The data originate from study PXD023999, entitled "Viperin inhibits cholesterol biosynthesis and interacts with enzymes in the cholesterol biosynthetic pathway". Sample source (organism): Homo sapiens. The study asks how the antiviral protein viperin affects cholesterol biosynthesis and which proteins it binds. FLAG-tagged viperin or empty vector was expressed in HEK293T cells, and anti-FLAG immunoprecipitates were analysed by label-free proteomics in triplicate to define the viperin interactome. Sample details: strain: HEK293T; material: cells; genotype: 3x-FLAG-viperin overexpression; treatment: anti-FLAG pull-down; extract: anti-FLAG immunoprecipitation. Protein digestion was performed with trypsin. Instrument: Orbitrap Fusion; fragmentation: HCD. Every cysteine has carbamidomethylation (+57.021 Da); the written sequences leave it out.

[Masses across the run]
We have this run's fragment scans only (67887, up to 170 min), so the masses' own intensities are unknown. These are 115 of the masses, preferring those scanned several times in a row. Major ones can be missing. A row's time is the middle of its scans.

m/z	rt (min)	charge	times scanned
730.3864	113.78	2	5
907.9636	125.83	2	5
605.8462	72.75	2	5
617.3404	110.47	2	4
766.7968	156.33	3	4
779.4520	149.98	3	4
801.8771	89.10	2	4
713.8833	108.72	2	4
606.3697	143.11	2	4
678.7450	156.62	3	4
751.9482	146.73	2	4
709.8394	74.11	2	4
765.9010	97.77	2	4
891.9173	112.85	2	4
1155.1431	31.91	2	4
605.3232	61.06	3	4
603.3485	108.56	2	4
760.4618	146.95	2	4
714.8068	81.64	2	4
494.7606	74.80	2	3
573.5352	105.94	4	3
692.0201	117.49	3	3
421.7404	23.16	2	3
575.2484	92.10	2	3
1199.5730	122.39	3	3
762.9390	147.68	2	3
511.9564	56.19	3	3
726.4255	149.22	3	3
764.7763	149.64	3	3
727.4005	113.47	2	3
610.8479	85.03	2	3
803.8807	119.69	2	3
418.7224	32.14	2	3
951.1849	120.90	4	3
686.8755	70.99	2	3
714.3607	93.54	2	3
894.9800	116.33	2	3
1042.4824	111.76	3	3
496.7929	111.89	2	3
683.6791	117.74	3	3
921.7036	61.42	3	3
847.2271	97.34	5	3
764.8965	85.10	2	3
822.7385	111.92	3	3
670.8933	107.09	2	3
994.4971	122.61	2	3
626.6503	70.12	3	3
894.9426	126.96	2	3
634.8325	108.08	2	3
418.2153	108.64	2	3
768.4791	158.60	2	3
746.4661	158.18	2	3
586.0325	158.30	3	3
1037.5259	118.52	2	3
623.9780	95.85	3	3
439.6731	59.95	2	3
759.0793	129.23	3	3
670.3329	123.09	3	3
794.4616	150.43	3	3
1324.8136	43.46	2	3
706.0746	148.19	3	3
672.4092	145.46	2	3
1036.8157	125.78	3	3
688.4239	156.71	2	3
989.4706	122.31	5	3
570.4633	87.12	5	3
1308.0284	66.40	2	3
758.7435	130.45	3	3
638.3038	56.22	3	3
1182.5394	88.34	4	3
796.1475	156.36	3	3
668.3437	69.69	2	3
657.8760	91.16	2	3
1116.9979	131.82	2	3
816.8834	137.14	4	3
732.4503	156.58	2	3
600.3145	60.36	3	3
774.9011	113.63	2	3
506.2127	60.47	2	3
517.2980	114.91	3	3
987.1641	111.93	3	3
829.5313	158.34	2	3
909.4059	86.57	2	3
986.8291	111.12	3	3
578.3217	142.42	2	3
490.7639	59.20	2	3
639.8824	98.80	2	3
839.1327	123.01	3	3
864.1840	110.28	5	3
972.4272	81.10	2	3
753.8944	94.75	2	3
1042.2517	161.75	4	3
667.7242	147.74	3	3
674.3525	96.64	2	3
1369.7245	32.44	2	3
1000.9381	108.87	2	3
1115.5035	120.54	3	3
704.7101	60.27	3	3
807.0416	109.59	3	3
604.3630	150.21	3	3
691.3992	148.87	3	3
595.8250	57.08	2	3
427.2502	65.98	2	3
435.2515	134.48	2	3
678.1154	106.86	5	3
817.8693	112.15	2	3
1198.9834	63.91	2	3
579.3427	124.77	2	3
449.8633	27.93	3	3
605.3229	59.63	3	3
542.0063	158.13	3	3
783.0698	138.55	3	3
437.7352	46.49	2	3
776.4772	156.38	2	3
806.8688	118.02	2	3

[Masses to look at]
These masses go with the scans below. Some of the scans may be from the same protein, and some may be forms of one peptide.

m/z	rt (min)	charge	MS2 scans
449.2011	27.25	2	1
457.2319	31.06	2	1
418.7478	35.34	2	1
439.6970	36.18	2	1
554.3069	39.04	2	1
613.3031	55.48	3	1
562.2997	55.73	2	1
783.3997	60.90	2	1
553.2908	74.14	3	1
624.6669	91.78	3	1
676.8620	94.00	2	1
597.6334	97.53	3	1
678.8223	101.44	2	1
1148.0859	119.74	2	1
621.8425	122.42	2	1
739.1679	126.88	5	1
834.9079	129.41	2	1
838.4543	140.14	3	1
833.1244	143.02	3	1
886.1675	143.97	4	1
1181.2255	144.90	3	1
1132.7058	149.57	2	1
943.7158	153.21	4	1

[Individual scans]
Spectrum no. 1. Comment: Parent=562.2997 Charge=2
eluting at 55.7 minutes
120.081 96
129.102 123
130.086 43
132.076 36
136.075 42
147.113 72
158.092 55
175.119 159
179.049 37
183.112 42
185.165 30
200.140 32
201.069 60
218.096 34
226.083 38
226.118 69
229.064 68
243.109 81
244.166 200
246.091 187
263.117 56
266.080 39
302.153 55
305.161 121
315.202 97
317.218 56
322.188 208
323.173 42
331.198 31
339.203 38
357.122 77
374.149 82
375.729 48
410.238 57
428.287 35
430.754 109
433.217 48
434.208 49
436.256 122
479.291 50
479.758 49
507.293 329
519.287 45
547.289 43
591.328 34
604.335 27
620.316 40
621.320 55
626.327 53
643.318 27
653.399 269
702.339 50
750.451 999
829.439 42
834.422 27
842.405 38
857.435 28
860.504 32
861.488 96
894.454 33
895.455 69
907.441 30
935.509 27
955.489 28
Assignment: MNQPPQIAPK (0.99)
From: Eukaryotic translation initiation factor 4 gamma 1 (EIF4G1, Q04637)
Annotation: 147.113 y1+, 244.166 y2+, 315.202 y3+, 428.287 y4+, 653.399 y6+, 750.451 y7+, 375.729 y7++, 246.091 b2+, 374.149 b3+, 129.102 y1-H2O+, 130.086 y1-NH3+, 861.488 y8-NH3+, 229.064 b2-NH3+, 357.122 b3-NH3+, 218.096 a2+, 226.118 int(QP), 243.109 int(NQ), 323.173 int(QPP), 339.203 int(PQI), 410.238 int(PQIA), 436.256 int(PPQI), 507.293 int(PPQIA)

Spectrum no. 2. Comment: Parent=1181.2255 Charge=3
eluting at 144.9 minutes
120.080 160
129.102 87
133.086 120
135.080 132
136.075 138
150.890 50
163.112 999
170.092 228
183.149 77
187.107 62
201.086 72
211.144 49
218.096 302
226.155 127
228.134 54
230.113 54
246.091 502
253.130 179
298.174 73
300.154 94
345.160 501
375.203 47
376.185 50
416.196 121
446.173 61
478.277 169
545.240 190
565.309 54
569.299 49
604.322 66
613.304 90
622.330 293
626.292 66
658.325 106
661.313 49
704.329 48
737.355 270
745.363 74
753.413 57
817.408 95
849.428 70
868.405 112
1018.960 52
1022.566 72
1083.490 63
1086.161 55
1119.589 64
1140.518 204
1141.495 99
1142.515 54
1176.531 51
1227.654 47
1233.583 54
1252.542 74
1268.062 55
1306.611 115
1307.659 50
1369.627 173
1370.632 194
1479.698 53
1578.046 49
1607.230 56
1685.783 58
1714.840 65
Assignment: NMVAELSSVFLDSLYSTDTVTQGSQMN[+0.9840]GSPKPH (0.99)
From: Sphingosine-1-phosphate lyase 1 (SGPL1, O95470)
Annotation: 253.130 y2+, 478.277 y4+, 565.309 y5+, 622.330 y6+, 737.355 y7+, 868.405 y8+, 1083.490 y10+, 1140.518 y11+, 1369.627 y13+, 246.091 b2+, 345.160 b3+, 416.196 b4+, 545.240 b5+, 658.325 b6+, 745.363 b7+, 604.322 y6-H2O+, 218.096 a2+, 187.107 int(SV), 201.086 int(AE), 226.155 int(PK), 230.113 int(TQ), 300.154 int(VAE), 376.185 int(FLD), 120.080 imm. F, 136.075 imm. Y, 1370.632 y13+ iso1

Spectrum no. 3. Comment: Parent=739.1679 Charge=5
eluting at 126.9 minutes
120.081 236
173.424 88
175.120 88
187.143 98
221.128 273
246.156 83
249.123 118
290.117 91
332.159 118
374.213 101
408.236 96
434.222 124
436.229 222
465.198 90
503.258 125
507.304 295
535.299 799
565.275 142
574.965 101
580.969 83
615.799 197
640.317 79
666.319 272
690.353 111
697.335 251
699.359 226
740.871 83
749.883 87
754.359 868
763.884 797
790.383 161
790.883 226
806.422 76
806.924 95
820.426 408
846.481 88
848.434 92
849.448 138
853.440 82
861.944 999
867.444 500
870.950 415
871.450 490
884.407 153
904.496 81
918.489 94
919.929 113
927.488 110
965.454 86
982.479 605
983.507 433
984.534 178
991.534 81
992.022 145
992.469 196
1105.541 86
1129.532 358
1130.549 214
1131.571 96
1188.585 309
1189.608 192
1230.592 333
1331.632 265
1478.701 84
Assignment: LGQHVPTLHPTSEELTIAGMTFTTFDLGGHEQAR (0.99)
From: Small COPII coat GTPase SAR1A (SAR1A, Q9NR31)
Annotation: 175.120 y1+, 246.156 y2+, 374.213 y3+, 503.258 y4+, 640.317 y5+, 697.335 y6+, 754.359 y7+, 867.444 y8+, 434.222 y8++, 982.479 y9+, 1129.532 y10+, 565.275 y10++, 1230.592 y11+, 615.799 y11++, 1331.632 y12+, 666.319 y12++, 1478.701 y13+, 790.383 y14++, 884.407 y16++, 919.929 y17++, 436.229 b4+, 535.299 b5+, 846.481 b8+, 699.359 b13++, 763.884 b14++, 820.426 b15++, 870.950 b16++, 580.969 b16+++, 927.488 b17++, 991.534 b19++, 849.448 y8-H2O+, 965.454 y9-NH3+, 690.353 b13-H2O++, 861.944 b16-H2O++, 918.489 b17-H2O++, 408.236 a4+, 507.304 a5+, 221.128 int(TF-CO), 249.123 int(TF), 290.117 int(GMT), 465.198 int(TTFD), 120.081 imm. F, 790.883 y14++ iso1, 871.450 b16++ iso1

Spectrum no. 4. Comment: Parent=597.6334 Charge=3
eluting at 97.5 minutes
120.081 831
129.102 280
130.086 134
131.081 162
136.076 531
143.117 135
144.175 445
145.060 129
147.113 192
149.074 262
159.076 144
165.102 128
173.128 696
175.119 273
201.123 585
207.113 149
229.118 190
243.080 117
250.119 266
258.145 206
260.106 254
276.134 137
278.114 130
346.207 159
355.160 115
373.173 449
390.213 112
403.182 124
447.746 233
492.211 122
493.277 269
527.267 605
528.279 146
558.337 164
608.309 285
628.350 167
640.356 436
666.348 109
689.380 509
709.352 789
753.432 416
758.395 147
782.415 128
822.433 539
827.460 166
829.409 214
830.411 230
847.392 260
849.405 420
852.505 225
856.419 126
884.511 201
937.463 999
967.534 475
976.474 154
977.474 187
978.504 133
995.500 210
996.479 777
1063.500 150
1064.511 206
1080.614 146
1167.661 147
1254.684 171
Assignment: MQNYSSIDVLLHQSR (0.99)
From: DNA-dependent protein kinase catalytic subunit (PRKDC, P78527)
Annotation: 175.119 y1+, 390.213 y3+, 527.267 y4+, 640.356 y5+, 753.432 y6+, 852.505 y7+, 967.534 y8+, 1080.614 y9+, 1167.661 y10+, 1254.684 y11+, 830.411 y14++, 260.106 b2+, 243.080 b2-NH3+, 403.182 int(SSID), 136.076 imm. Y

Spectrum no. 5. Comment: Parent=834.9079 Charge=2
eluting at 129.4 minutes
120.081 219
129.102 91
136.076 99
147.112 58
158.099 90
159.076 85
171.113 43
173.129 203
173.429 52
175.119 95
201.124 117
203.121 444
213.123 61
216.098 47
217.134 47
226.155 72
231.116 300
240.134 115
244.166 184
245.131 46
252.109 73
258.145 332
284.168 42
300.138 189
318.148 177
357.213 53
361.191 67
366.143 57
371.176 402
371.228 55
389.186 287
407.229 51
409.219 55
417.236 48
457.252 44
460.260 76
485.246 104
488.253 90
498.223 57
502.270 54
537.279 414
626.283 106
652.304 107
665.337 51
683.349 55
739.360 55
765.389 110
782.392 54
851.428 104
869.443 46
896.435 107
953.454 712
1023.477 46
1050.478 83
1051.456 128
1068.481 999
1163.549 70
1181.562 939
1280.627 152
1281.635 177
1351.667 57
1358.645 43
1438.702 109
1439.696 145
Assignment: MVSAVLN[+0.9840]GMLDQSFR (0.99)
From: DNA-dependent protein kinase catalytic subunit (PRKDC, P78527)
Annotation: 175.119 y1+, 409.219 y3+, 537.279 y4+, 652.304 y5+, 765.389 y6+, 896.435 y7+, 953.454 y8+, 1068.481 y9+, 1181.562 y10+, 1280.627 y11+, 1351.667 y12+, 1438.702 y13+, 231.116 b2+, 318.148 b3+, 389.186 b4+, 488.253 b5+, 1051.456 y9-NH3+, 1163.549 y10-H2O+, 300.138 b3-H2O+, 371.176 b4-H2O+, 203.121 a2+, 361.191 a4+, 460.260 a5+, 159.076 int(SA), 171.113 int(AV), 216.098 int(QS), 240.134 int(VSA-H2O), 245.131 int(ML), 258.145 int(VSA), 357.213 int(VSAV), 371.228 int(SAVL), 120.081 imm. F, 1281.635 y11+ iso1, 1439.696 y13+ iso1

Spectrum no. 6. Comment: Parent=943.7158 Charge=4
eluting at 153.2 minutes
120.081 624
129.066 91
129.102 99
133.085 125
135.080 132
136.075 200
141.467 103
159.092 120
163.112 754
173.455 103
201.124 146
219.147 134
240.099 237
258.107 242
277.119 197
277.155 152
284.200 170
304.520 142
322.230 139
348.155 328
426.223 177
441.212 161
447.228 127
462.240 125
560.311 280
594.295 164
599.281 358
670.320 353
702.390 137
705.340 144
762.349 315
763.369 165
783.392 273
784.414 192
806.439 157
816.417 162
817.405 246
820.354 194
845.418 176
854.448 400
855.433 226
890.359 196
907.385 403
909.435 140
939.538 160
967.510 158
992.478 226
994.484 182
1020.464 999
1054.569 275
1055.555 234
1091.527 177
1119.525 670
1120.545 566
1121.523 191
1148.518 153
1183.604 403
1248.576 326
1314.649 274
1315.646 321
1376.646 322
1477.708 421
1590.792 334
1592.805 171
Assignment: EFREEESLVEQFVFEALVIYMESLALAHADEK (0.99)
From: DNA-dependent protein kinase catalytic subunit (PRKDC, P78527)
Annotation: 599.281 y5+, 670.320 y6+, 783.392 y7+, 854.448 y8+, 967.510 y9+, 1054.569 y10+, 1183.604 y11+, 1314.649 y12+, 1477.708 y13+, 1590.792 y14+, 845.418 y15++, 277.119 b2+, 820.354 b6+, 907.385 b7+, 1020.464 b8+, 1119.525 b9+, 1248.576 b10+, 1376.646 b11+, 762.349 b12++, 1091.527 b18++, 129.102 y1-H2O+, 890.359 b7-NH3+, 992.478 a8+, 201.124 int(SL), 277.155 int(IY), 284.200 int(ALV), 348.155 int(FEA), 447.228 int(VFEA), 120.081 imm. F, 136.075 imm. Y, 1315.646 y12+ iso1

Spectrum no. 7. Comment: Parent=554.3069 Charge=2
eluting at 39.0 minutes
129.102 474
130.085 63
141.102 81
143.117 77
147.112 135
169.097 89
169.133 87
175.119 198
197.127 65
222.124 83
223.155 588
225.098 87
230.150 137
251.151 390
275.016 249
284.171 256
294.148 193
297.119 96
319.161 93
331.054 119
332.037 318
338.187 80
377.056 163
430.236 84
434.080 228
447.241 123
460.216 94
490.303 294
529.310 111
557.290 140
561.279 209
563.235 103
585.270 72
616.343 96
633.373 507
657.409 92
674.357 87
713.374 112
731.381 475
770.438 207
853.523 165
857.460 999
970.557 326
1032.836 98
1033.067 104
Assignment: HLSHPVYVR (0.99)
From: Parafibromin (CDC73, Q6P1J9)
Annotation: 175.119 y1+, 633.373 y5+, 770.438 y6+, 857.460 y7+, 970.557 y8+, 251.151 b2+, 338.187 b3+, 616.343 y5-NH3+, 223.155 a2+

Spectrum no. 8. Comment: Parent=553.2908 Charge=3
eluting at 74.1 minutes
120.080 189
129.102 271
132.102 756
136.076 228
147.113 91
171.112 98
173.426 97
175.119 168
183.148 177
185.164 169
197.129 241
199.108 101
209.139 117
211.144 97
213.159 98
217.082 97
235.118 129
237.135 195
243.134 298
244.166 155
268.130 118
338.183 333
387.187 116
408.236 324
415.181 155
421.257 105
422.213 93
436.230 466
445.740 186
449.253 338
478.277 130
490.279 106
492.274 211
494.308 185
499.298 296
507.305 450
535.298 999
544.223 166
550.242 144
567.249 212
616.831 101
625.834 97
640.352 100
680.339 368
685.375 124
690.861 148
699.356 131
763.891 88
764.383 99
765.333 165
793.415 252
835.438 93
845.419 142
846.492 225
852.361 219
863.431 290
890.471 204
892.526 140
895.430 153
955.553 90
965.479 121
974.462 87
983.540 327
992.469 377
Compared with scan 3, this peptide measures about 2033.95 Da lighter. Recurring here: that scan's b4+, b5+, b8+, b13++ and b14++.
Assignment: LGQHVPTLHPTSEEL (0.99)
From: Small COPII coat GTPase SAR1A (SAR1A, Q9NR31) (or a close relative)
Annotation: 132.102 y1+, 171.112 b2+, 436.230 b4+, 535.298 b5+, 846.492 b8+, 983.540 b9+, 492.274 b9++, 699.356 b13++, 763.891 b14++, 243.134 y2-H2O+, 764.383 y14-NH3++, 625.834 b12-H2O++, 408.236 a4+, 507.305 a5+, 955.553 a9+, 415.181 int(PTSE), 422.213 int(GQHV), 449.253 int(PTLH), 544.223 int(PTSEE)

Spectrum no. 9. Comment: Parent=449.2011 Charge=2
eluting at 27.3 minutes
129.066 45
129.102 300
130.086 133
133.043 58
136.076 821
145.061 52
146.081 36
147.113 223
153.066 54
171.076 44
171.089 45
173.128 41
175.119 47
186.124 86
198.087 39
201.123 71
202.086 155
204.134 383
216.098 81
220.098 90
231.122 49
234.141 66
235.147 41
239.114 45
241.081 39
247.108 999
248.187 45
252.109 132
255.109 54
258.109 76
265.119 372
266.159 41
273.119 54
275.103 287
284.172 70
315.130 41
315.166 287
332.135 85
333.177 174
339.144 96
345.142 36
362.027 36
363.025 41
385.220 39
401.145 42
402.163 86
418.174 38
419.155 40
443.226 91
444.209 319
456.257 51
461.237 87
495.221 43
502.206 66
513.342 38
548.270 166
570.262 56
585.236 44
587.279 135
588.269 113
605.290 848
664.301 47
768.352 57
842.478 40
Assignment: EYGSQEGK (0.99)
From: RNA-binding protein 10 (RBM10, P98175)
Annotation: 147.113 y1+, 204.134 y2+, 333.177 y3+, 461.237 y4+, 231.122 y4++, 548.270 y5+, 605.290 y6+, 768.352 y7+, 129.102 y1-H2O+, 130.086 y1-NH3+, 186.124 y2-H2O+, 315.166 y3-H2O+, 443.226 y4-H2O+, 444.209 y4-NH3+, 587.279 y6-H2O+, 588.269 y6-NH3+, 275.103 b2-H2O+, 419.155 b4-H2O+, 265.119 a2+, 145.061 int(GS), 198.087 int(SQ-H2O), 216.098 int(SQ), 255.109 int(GSQ-H2O), 258.109 int(QE), 273.119 int(GSQ), 315.130 int(QEG), 345.142 int(SQE), 402.163 int(GSQE), 136.076 imm. Y
Probable co-eluting peptide: HNSYTCEATHK/3 at m/z 449.86, with 252.109 b2+, 284.172 y2+, 339.144 b3+, 385.220 y3+, 456.257 y4+, 502.206 b4+

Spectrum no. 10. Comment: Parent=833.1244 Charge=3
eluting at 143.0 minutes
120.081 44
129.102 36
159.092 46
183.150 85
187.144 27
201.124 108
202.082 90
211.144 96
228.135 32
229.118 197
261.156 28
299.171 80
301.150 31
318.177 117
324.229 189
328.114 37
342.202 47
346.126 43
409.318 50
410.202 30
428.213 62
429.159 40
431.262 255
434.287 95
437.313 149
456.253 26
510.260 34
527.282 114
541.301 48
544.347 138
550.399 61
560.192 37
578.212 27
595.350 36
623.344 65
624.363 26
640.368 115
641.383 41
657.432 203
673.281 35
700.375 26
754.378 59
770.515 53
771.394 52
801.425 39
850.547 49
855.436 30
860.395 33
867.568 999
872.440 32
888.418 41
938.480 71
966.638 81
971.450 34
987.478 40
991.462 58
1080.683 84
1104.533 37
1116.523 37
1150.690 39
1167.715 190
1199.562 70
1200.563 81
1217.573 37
Assignment: VELNALMTDETISNVPILILGNK (0.99)
From: Small COPII coat GTPase SAR1A (SAR1A, Q9NR31)
Annotation: 261.156 y2+, 318.177 y3+, 431.262 y4+, 544.347 y5+, 657.432 y6+, 770.515 y7+, 867.568 y8+, 434.287 y8++, 966.638 y9+, 1080.683 y10+, 1167.715 y11+, 229.118 b2+, 342.202 b3+, 456.253 b4+, 527.282 b5+, 640.368 b6+, 987.478 b9+, 1116.523 b10+, 1217.573 b11+, 129.102 y1-H2O+, 301.150 y3-NH3+, 850.547 y8-NH3+, 1150.690 y11-NH3+, 510.260 b5-NH3+, 623.344 b6-NH3+, 754.378 b7-NH3+, 855.436 b8-NH3+, 1199.562 b11-H2O+, 1200.563 b11-NH3+, 201.124 a2+, 183.150 int(PI-CO), 202.082 int(SN), 211.144 int(PI), 228.135 int(LN), 299.171 int(LNA), 324.229 int(PIL), 328.114 int(TDE-H2O), 346.126 int(TDE), 428.213 int(ELNA), 437.313 int(PILI), 550.399 int(PILIL)

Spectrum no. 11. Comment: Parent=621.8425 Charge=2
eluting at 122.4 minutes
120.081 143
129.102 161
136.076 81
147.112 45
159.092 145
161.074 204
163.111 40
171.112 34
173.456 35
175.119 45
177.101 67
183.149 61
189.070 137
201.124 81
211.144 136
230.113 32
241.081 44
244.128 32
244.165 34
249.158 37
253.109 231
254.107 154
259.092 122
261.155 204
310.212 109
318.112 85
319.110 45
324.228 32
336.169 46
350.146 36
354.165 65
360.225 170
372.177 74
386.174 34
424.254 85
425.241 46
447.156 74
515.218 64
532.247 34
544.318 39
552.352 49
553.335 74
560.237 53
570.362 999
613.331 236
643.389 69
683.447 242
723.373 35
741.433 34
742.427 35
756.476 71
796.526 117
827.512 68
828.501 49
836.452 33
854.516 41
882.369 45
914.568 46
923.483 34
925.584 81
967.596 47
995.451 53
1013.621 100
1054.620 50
Assignment: GMEELIPLVNK (0.99)
From: Dynamin-2 (DNM2, P50570)
Annotation: 147.112 y1+, 261.155 y2+, 360.225 y3+, 570.362 y5+, 683.447 y6+, 796.526 y7+, 925.584 y8+, 1054.620 y9+, 189.070 b2+, 318.112 b3+, 447.156 b4+, 560.237 b5+, 129.102 y1-H2O+, 244.128 y2-NH3+, 553.335 y5-NH3+, 161.074 a2+, 532.247 a5+, 613.331 precursor-NH3++, 183.149 int(IP-CO), 211.144 int(IP), 241.081 int(EE-H2O), 259.092 int(EE), 310.212 int(PLV), 324.228 int(LIP), 354.165 int(EEL-H2O), 372.177 int(EEL), 424.254 int(PLVN)

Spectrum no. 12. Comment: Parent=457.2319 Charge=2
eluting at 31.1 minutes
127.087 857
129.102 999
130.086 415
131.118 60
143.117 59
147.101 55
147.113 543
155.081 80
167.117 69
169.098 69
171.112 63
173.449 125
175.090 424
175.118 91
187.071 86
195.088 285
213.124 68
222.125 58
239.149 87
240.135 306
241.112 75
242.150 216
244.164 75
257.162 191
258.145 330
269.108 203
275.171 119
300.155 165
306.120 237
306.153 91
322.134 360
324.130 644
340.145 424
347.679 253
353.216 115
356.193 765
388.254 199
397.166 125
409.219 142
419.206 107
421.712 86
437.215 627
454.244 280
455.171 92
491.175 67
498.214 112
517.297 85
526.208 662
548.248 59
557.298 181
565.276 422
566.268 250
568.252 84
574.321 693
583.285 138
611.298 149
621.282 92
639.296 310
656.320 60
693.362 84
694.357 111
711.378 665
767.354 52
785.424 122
Assignment: AMHGELQK (0.99)
From: DNA-dependent protein kinase catalytic subunit (PRKDC, P78527)
Annotation: 147.113 y1+, 275.171 y2+, 388.254 y3+, 517.297 y4+, 574.321 y5+, 711.378 y6+, 356.193 y6++, 421.712 y7++, 340.145 b3+, 397.166 b4+, 526.208 b5+, 639.296 b6+, 767.354 b7+, 129.102 y1-H2O+, 130.086 y1-NH3+, 257.162 y2-H2O+, 258.145 y2-NH3+, 557.298 y5-NH3+, 693.362 y6-H2O+, 694.357 y6-NH3+, 347.679 y6-NH3++, 322.134 b3-H2O+, 621.282 b6-H2O+, 175.090 a2+, 498.214 a5+, 611.298 a6+, 187.071 int(GE), 195.088 int(HG), 241.112 int(MH-CO), 242.150 int(LQ), 269.108 int(MH), 300.155 int(GEL), 306.120 int(HGE-H2O), 324.130 int(HGE), 437.215 int(HGEL), 455.171 int(MHGE)

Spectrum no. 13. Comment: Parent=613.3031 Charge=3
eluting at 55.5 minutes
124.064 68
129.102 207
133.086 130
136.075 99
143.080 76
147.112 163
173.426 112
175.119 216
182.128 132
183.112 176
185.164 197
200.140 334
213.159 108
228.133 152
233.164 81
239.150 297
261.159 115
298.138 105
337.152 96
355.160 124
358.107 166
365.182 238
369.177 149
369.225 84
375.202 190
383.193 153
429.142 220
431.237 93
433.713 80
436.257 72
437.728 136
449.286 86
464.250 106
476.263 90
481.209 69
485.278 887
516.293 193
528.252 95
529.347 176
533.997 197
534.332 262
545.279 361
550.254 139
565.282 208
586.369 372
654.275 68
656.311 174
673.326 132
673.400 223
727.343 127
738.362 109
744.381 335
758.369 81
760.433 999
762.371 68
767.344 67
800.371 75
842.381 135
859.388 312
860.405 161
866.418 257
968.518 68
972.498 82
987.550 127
Assignment: LVVHCEQLDAQNQQR (0.99)
From: Nucleolar pre-ribosomal-associated protein 1 (URB1, O60287)
Annotation: 175.119 y1+, 431.237 y3+, 545.279 y4+, 673.326 y5+, 744.381 y6+, 859.388 y7+, 972.498 y8+, 213.159 b2+, 449.286 b4+, 738.362 b6+, 866.418 b7+, 433.713 b7++, 528.252 y4-NH3+, 656.311 y5-NH3+, 727.343 y6-NH3+, 842.381 y7-NH3+, 185.164 a2+

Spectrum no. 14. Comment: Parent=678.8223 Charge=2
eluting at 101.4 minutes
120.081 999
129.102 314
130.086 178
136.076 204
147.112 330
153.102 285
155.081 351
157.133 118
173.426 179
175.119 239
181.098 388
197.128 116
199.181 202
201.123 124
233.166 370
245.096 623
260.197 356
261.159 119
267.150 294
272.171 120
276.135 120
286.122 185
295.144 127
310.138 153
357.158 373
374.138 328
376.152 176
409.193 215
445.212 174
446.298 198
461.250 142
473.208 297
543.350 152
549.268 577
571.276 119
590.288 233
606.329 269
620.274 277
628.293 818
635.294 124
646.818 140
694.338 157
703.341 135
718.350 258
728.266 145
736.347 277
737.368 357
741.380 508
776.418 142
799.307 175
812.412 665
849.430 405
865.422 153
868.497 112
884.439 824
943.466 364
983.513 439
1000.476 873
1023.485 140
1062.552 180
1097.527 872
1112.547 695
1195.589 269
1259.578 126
Assignment: PM[+15.9949]EVFMCSVLK (0.99)
From: Small COPII coat GTPase SAR1A (SAR1A, Q9NR31)
Annotation: 147.112 y1+, 260.197 y2+, 446.298 y4+, 606.329 y5+, 737.368 y6+, 884.439 y7+, 983.513 y8+, 1112.547 y9+, 1259.578 y10+, 245.096 b2+, 374.138 b3+, 473.208 b4+, 620.274 b5+, 129.102 y1-H2O+, 130.086 y1-NH3+, 1195.589 y10-CH4SO+, 181.098 b2-CH4SO+, 310.138 b3-CH4SO+, 445.212 a4+, 376.152 int(M[+15.9949]EV), 120.081 imm. F

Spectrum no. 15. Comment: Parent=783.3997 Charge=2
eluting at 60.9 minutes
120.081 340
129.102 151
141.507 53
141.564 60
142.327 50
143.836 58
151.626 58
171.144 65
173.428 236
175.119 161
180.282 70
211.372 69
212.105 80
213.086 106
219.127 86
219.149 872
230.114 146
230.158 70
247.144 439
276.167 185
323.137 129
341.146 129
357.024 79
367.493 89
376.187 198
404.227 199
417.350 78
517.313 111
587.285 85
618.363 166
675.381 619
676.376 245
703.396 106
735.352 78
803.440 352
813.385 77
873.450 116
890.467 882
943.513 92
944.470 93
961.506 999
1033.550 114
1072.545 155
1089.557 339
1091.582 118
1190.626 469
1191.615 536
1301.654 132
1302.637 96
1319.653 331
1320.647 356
Assignment: FVETQASQGTLQTR (0.99)
From: DNA-dependent protein kinase catalytic subunit (PRKDC, P78527)
Annotation: 175.119 y1+, 276.167 y2+, 404.227 y3+, 517.313 y4+, 618.363 y5+, 675.381 y6+, 803.440 y7+, 890.467 y8+, 961.506 y9+, 1089.557 y10+, 1190.626 y11+, 1319.653 y12+, 247.144 b2+, 376.187 b3+, 873.450 y8-NH3+, 944.470 y9-NH3+, 1072.545 y10-NH3+, 1301.654 y12-H2O+, 1302.637 y12-NH3+, 587.285 b5-H2O+, 219.149 a2+, 212.105 int(TQ-H2O), 230.114 int(TQ), 120.081 imm. F, 1320.647 y12+ iso1

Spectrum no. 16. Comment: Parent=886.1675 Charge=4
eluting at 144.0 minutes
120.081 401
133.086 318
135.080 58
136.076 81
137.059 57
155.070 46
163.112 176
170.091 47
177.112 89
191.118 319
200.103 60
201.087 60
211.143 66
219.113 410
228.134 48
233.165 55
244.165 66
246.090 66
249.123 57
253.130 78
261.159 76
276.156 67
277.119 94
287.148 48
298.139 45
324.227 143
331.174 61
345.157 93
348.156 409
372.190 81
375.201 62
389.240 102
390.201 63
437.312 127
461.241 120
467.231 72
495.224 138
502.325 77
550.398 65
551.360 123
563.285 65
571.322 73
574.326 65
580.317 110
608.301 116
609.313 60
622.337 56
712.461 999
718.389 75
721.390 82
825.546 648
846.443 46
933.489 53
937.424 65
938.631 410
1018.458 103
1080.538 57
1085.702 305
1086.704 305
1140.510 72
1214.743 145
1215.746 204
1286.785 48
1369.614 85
Assignment: NMVAELSSVFLDSLYSTDTVTQGSQMN[+0.9840]GSPKPH (0.40)
From: Sphingosine-1-phosphate lyase 1 (SGPL1, O95470), if the peptide is right
Annotation: 253.130 y2+, 191.118 y3++, 622.337 y6+, 1140.510 y11+, 1369.614 y13+, 1018.458 y19++, 246.090 b2+, 345.157 b3+, 120.081 imm. F, 136.076 imm. Y

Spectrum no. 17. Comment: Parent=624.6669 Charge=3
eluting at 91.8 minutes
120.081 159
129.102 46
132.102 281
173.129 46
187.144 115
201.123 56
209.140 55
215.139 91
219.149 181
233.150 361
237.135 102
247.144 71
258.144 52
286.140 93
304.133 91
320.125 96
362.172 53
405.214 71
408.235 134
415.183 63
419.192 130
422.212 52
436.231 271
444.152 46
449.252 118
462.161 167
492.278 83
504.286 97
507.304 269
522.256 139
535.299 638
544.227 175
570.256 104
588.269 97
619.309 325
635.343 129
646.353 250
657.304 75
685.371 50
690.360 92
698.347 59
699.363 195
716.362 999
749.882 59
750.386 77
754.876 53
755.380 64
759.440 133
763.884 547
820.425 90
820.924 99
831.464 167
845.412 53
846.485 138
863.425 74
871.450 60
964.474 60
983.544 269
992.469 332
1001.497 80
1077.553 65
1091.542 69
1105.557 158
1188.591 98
Compared with scan 8, this peptide measures about 214.13 Da heavier. The peaks in common include scan 8's b4+, b5+, b8+, b9+, b9++, b13++, b14++ and y1+.
Assignment: LGQHVPTLHPTSEELTI (0.99)
From: Small COPII coat GTPase SAR1A (SAR1A, Q9NR31) (or a close relative)
Annotation: 132.102 y1+, 233.150 y2+, 436.231 b4+, 535.299 b5+, 846.485 b8+, 983.544 b9+, 492.278 b9++, 699.363 b13++, 763.884 b14++, 820.425 b15++, 215.139 y2-H2O+, 871.450 y8-H2O+, 690.360 b13-H2O++, 754.876 b14-H2O++, 408.235 a4+, 507.304 a5+, 209.140 int(HV-CO), 237.135 int(HV), 286.140 int(PTS), 415.183 int(PTSE), 449.252 int(PTLH), 544.227 int(PTSEE), 755.380 b14-H2O++ iso1, 820.924 b15++ iso1

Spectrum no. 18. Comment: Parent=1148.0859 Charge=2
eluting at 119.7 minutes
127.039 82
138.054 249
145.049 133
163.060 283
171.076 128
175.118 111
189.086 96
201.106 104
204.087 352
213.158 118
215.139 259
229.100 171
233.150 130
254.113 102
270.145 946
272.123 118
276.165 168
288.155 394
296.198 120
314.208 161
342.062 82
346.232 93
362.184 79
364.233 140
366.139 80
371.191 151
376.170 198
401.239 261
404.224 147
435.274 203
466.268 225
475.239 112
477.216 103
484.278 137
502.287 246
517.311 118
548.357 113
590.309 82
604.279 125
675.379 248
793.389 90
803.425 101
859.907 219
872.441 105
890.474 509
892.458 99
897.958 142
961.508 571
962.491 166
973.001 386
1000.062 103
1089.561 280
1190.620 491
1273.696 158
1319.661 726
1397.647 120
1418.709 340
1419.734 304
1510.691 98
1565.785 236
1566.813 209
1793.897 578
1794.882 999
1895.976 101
Relative to scan 15, this peptide measures about 729.37 Da heavier. Recurring here: scan 15's y4+, y6+, y7+, y8+, y9+, y10+, y11+ and y12+.
Assignment: STVLTPMFVETQASQGTLQTR (0.99)
From: DNA-dependent protein kinase catalytic subunit (PRKDC, P78527)
Annotation: 175.118 y1+, 276.165 y2+, 404.224 y3+, 517.311 y4+, 675.379 y6+, 803.425 y7+, 890.474 y8+, 961.508 y9+, 1089.561 y10+, 1190.620 y11+, 1319.661 y12+, 1418.709 y13+, 1565.785 y14+, 1793.897 y16+, 189.086 b2+, 288.155 b3+, 401.239 b4+, 502.287 b5+, 872.441 y8-H2O+, 171.076 b2-H2O+, 270.145 b3-H2O+, 484.278 b5-H2O+, 201.106 int(PM-CO), 213.158 int(VL), 215.139 int(LT), 229.100 int(PM), 296.198 int(TVL-H2O), 314.208 int(TVL), 376.170 int(PMF), 475.239 int(PMFV), 477.216 int(TPMF), 604.279 int(PMFVE)

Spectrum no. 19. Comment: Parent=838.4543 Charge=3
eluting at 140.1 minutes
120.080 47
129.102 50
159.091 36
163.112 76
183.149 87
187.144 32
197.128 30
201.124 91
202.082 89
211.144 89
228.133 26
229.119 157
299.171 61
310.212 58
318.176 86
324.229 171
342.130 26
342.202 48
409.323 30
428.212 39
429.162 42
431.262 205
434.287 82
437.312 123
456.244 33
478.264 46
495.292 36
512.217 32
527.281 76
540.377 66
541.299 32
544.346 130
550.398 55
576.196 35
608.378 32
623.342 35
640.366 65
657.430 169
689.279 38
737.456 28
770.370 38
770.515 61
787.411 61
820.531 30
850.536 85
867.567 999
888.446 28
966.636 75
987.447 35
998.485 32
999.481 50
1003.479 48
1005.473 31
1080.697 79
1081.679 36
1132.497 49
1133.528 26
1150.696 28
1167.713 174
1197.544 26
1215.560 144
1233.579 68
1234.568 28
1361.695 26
Against scan 10, this peptide measures about 15.99 Da heavier. Shared peaks include scan 10's y4+, y5+, y6+, y7+, y8+, y8++, y9+ and y11+. Shifted by that mass: scan 10's b9+ to 1003.479, b11+ to 1233.579.
Assignment: VELNALM[+15.9949]TDETISNVPILILGNK (0.99)
From: Small COPII coat GTPase SAR1A (SAR1A, Q9NR31)
Annotation: 318.176 y3+, 431.262 y4+, 544.346 y5+, 657.430 y6+, 770.515 y7+, 867.567 y8+, 434.287 y8++, 966.636 y9+, 1167.713 y11+, 229.119 b2+, 342.202 b3+, 456.244 b4+, 527.281 b5+, 640.366 b6+, 787.411 b7+, 888.446 b8+, 1003.479 b9+, 1233.579 b11+, 129.102 y1-H2O+, 850.536 y8-NH3+, 1150.696 y11-NH3+, 623.342 b6-NH3+, 770.370 b7-NH3+, 1215.560 b11-H2O+, 201.124 a2+, 183.149 int(PI-CO), 197.128 int(VP), 202.082 int(SN), 211.144 int(PI), 228.133 int(LN), 299.171 int(LNA), 310.212 int(VPI), 324.229 int(PIL), 428.212 int(ELNA), 437.312 int(PILI), 550.398 int(PILIL)

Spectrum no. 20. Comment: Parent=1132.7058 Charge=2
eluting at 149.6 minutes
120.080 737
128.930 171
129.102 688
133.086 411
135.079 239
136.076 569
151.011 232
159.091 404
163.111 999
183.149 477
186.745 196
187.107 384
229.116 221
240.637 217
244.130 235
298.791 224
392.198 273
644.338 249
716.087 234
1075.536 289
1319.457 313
Assignment: no peptide assigned

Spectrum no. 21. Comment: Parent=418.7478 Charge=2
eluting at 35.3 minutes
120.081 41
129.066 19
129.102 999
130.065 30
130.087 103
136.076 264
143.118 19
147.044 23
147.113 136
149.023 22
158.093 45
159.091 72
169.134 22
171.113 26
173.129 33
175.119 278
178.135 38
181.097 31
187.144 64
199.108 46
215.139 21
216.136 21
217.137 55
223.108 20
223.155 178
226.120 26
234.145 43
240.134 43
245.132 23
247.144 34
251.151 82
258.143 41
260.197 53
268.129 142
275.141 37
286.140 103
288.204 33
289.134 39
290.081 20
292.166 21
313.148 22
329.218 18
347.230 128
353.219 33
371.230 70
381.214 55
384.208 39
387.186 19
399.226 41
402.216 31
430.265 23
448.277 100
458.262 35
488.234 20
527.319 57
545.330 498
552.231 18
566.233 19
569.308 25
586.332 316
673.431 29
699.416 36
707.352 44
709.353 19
Assignment: YKPTSLK (0.99)
From: Replication factor C subunit 1 (RFC1, P35251)
Annotation: 147.113 y1+, 260.197 y2+, 347.230 y3+, 448.277 y4+, 545.330 y5+, 673.431 y6+, 292.166 b2+, 129.102 y1-H2O+, 130.087 y1-NH3+, 329.218 y3-H2O+, 430.265 y4-H2O+, 527.319 y5-H2O+, 275.141 b2-NH3+, 268.129 int(PTS-H2O), 286.140 int(PTS), 399.226 int(PTSL), 136.076 imm. Y

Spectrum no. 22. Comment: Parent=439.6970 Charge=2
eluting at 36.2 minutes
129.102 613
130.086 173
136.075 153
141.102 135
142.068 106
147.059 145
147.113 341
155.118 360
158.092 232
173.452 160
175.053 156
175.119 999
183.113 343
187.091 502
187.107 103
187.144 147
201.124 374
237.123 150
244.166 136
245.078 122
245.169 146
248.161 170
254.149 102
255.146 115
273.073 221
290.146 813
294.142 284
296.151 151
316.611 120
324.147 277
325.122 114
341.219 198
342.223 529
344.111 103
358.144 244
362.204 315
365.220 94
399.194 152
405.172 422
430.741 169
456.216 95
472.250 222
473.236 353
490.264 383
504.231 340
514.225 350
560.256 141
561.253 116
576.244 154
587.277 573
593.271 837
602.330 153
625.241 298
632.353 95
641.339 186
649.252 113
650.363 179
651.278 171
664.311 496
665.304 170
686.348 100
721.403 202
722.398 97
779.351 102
Assignment: KEDTDDR (0.80)
From: Histone-lysine N-methyltransferase SETDB1 (SETDB1, Q15047), if the peptide is right
Annotation: 175.119 y1+, 290.146 y2+, 405.172 y3+, 158.092 y1-NH3+, 456.216 b4-H2O+

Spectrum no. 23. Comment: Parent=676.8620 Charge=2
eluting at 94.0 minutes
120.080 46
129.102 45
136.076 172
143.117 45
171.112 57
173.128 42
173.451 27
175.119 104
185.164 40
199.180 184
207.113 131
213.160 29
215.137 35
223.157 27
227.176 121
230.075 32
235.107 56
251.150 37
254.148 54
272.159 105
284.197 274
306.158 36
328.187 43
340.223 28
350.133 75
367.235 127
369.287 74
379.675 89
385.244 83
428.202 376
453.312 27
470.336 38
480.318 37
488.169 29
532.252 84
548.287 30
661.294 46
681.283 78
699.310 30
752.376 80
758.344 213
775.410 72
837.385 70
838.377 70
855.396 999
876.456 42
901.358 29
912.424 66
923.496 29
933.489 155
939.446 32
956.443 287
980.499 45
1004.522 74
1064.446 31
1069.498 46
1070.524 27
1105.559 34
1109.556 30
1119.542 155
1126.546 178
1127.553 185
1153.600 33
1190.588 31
Assignment: LLGLTPPEGGAGDR (0.99)
From: Nucleolar protein 12 (NOL12, Q9UGY1)
Annotation: 175.119 y1+, 532.252 y6+, 661.294 y7+, 758.344 y8+, 379.675 y8++, 855.396 y9+, 428.202 y9++, 956.443 y10+, 1126.546 y12+, 227.176 b2+, 284.197 b3+, 837.385 y9-H2O+, 838.377 y9-NH3+, 480.318 b5-H2O+, 199.180 a2+, 143.117 int(LG-CO), 171.112 int(LG), 215.137 int(LT), 254.148 int(GLT-H2O), 272.159 int(GLT), 385.244 int(LGLT), 1127.553 y12+ iso1

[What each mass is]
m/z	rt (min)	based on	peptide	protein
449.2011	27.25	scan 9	EYGSQEGK	RBM10
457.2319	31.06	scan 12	AMHGELQK	PRKDC
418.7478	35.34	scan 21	YKPTSLK	RFC1
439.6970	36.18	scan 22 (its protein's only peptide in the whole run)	KEDTDDR (uncertain)	SETDB1, if the peptide is right (rests on one peptide)
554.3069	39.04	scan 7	HLSHPVYVR	CDC73
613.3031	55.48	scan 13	LVVHCEQLDAQNQQR	URB1
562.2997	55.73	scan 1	MNQPPQIAPK	EIF4G1
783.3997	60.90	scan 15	FVETQASQGTLQTR	PRKDC
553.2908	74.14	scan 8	LGQHVPTLHPTSEEL	SAR1A (or a close relative)
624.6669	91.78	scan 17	LGQHVPTLHPTSEELTI	SAR1A (or a close relative)
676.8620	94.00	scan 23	LLGLTPPEGGAGDR	NOL12
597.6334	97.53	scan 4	MQNYSSIDVLLHQSR	PRKDC
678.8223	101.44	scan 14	PM[+15.9949]EVFMCSVLK	SAR1A
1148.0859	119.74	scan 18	STVLTPMFVETQASQGTLQTR	PRKDC
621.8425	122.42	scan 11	GMEELIPLVNK	DNM2
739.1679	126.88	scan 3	LGQHVPTLHPTSEELTIAGMTFTTFDLGGHEQAR	SAR1A
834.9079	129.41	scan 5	MVSAVLN[+0.9840]GMLDQSFR	PRKDC
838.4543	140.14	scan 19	VELNALM[+15.9949]TDETISNVPILILGNK	SAR1A
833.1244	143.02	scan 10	VELNALMTDETISNVPILILGNK	SAR1A
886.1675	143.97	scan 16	NMVAELSSVFLDSLYSTDTVTQGSQMN[+0.9840]GSPKPH (only a guess)	SGPL1, if the peptide is right
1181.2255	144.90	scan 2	NMVAELSSVFLDSLYSTDTVTQGSQMN[+0.9840]GSPKPH	SGPL1
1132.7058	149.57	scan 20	no label	-
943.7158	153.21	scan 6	EFREEESLVEQFVFEALVIYMESLALAHADEK	PRKDC

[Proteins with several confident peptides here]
- Scans 3, 8, 10, 14, 17 and 19: 5 peptides of Small COPII coat GTPase SAR1A (SAR1A, Q9NR31). These scans cover residues 50-83, 113-135 and 172-182 of its 198 residues. 2 of the peptides could also come from a close relative.
- Scans 4, 5, 6, 12, 15 and 18: 6 peptides of DNA-dependent protein kinase catalytic subunit (PRKDC, P78527). These scans cover residues 1088-1119, 1592-1606, 2599-2619, 3068-3075 and 3111-3125 of its 4128 residues.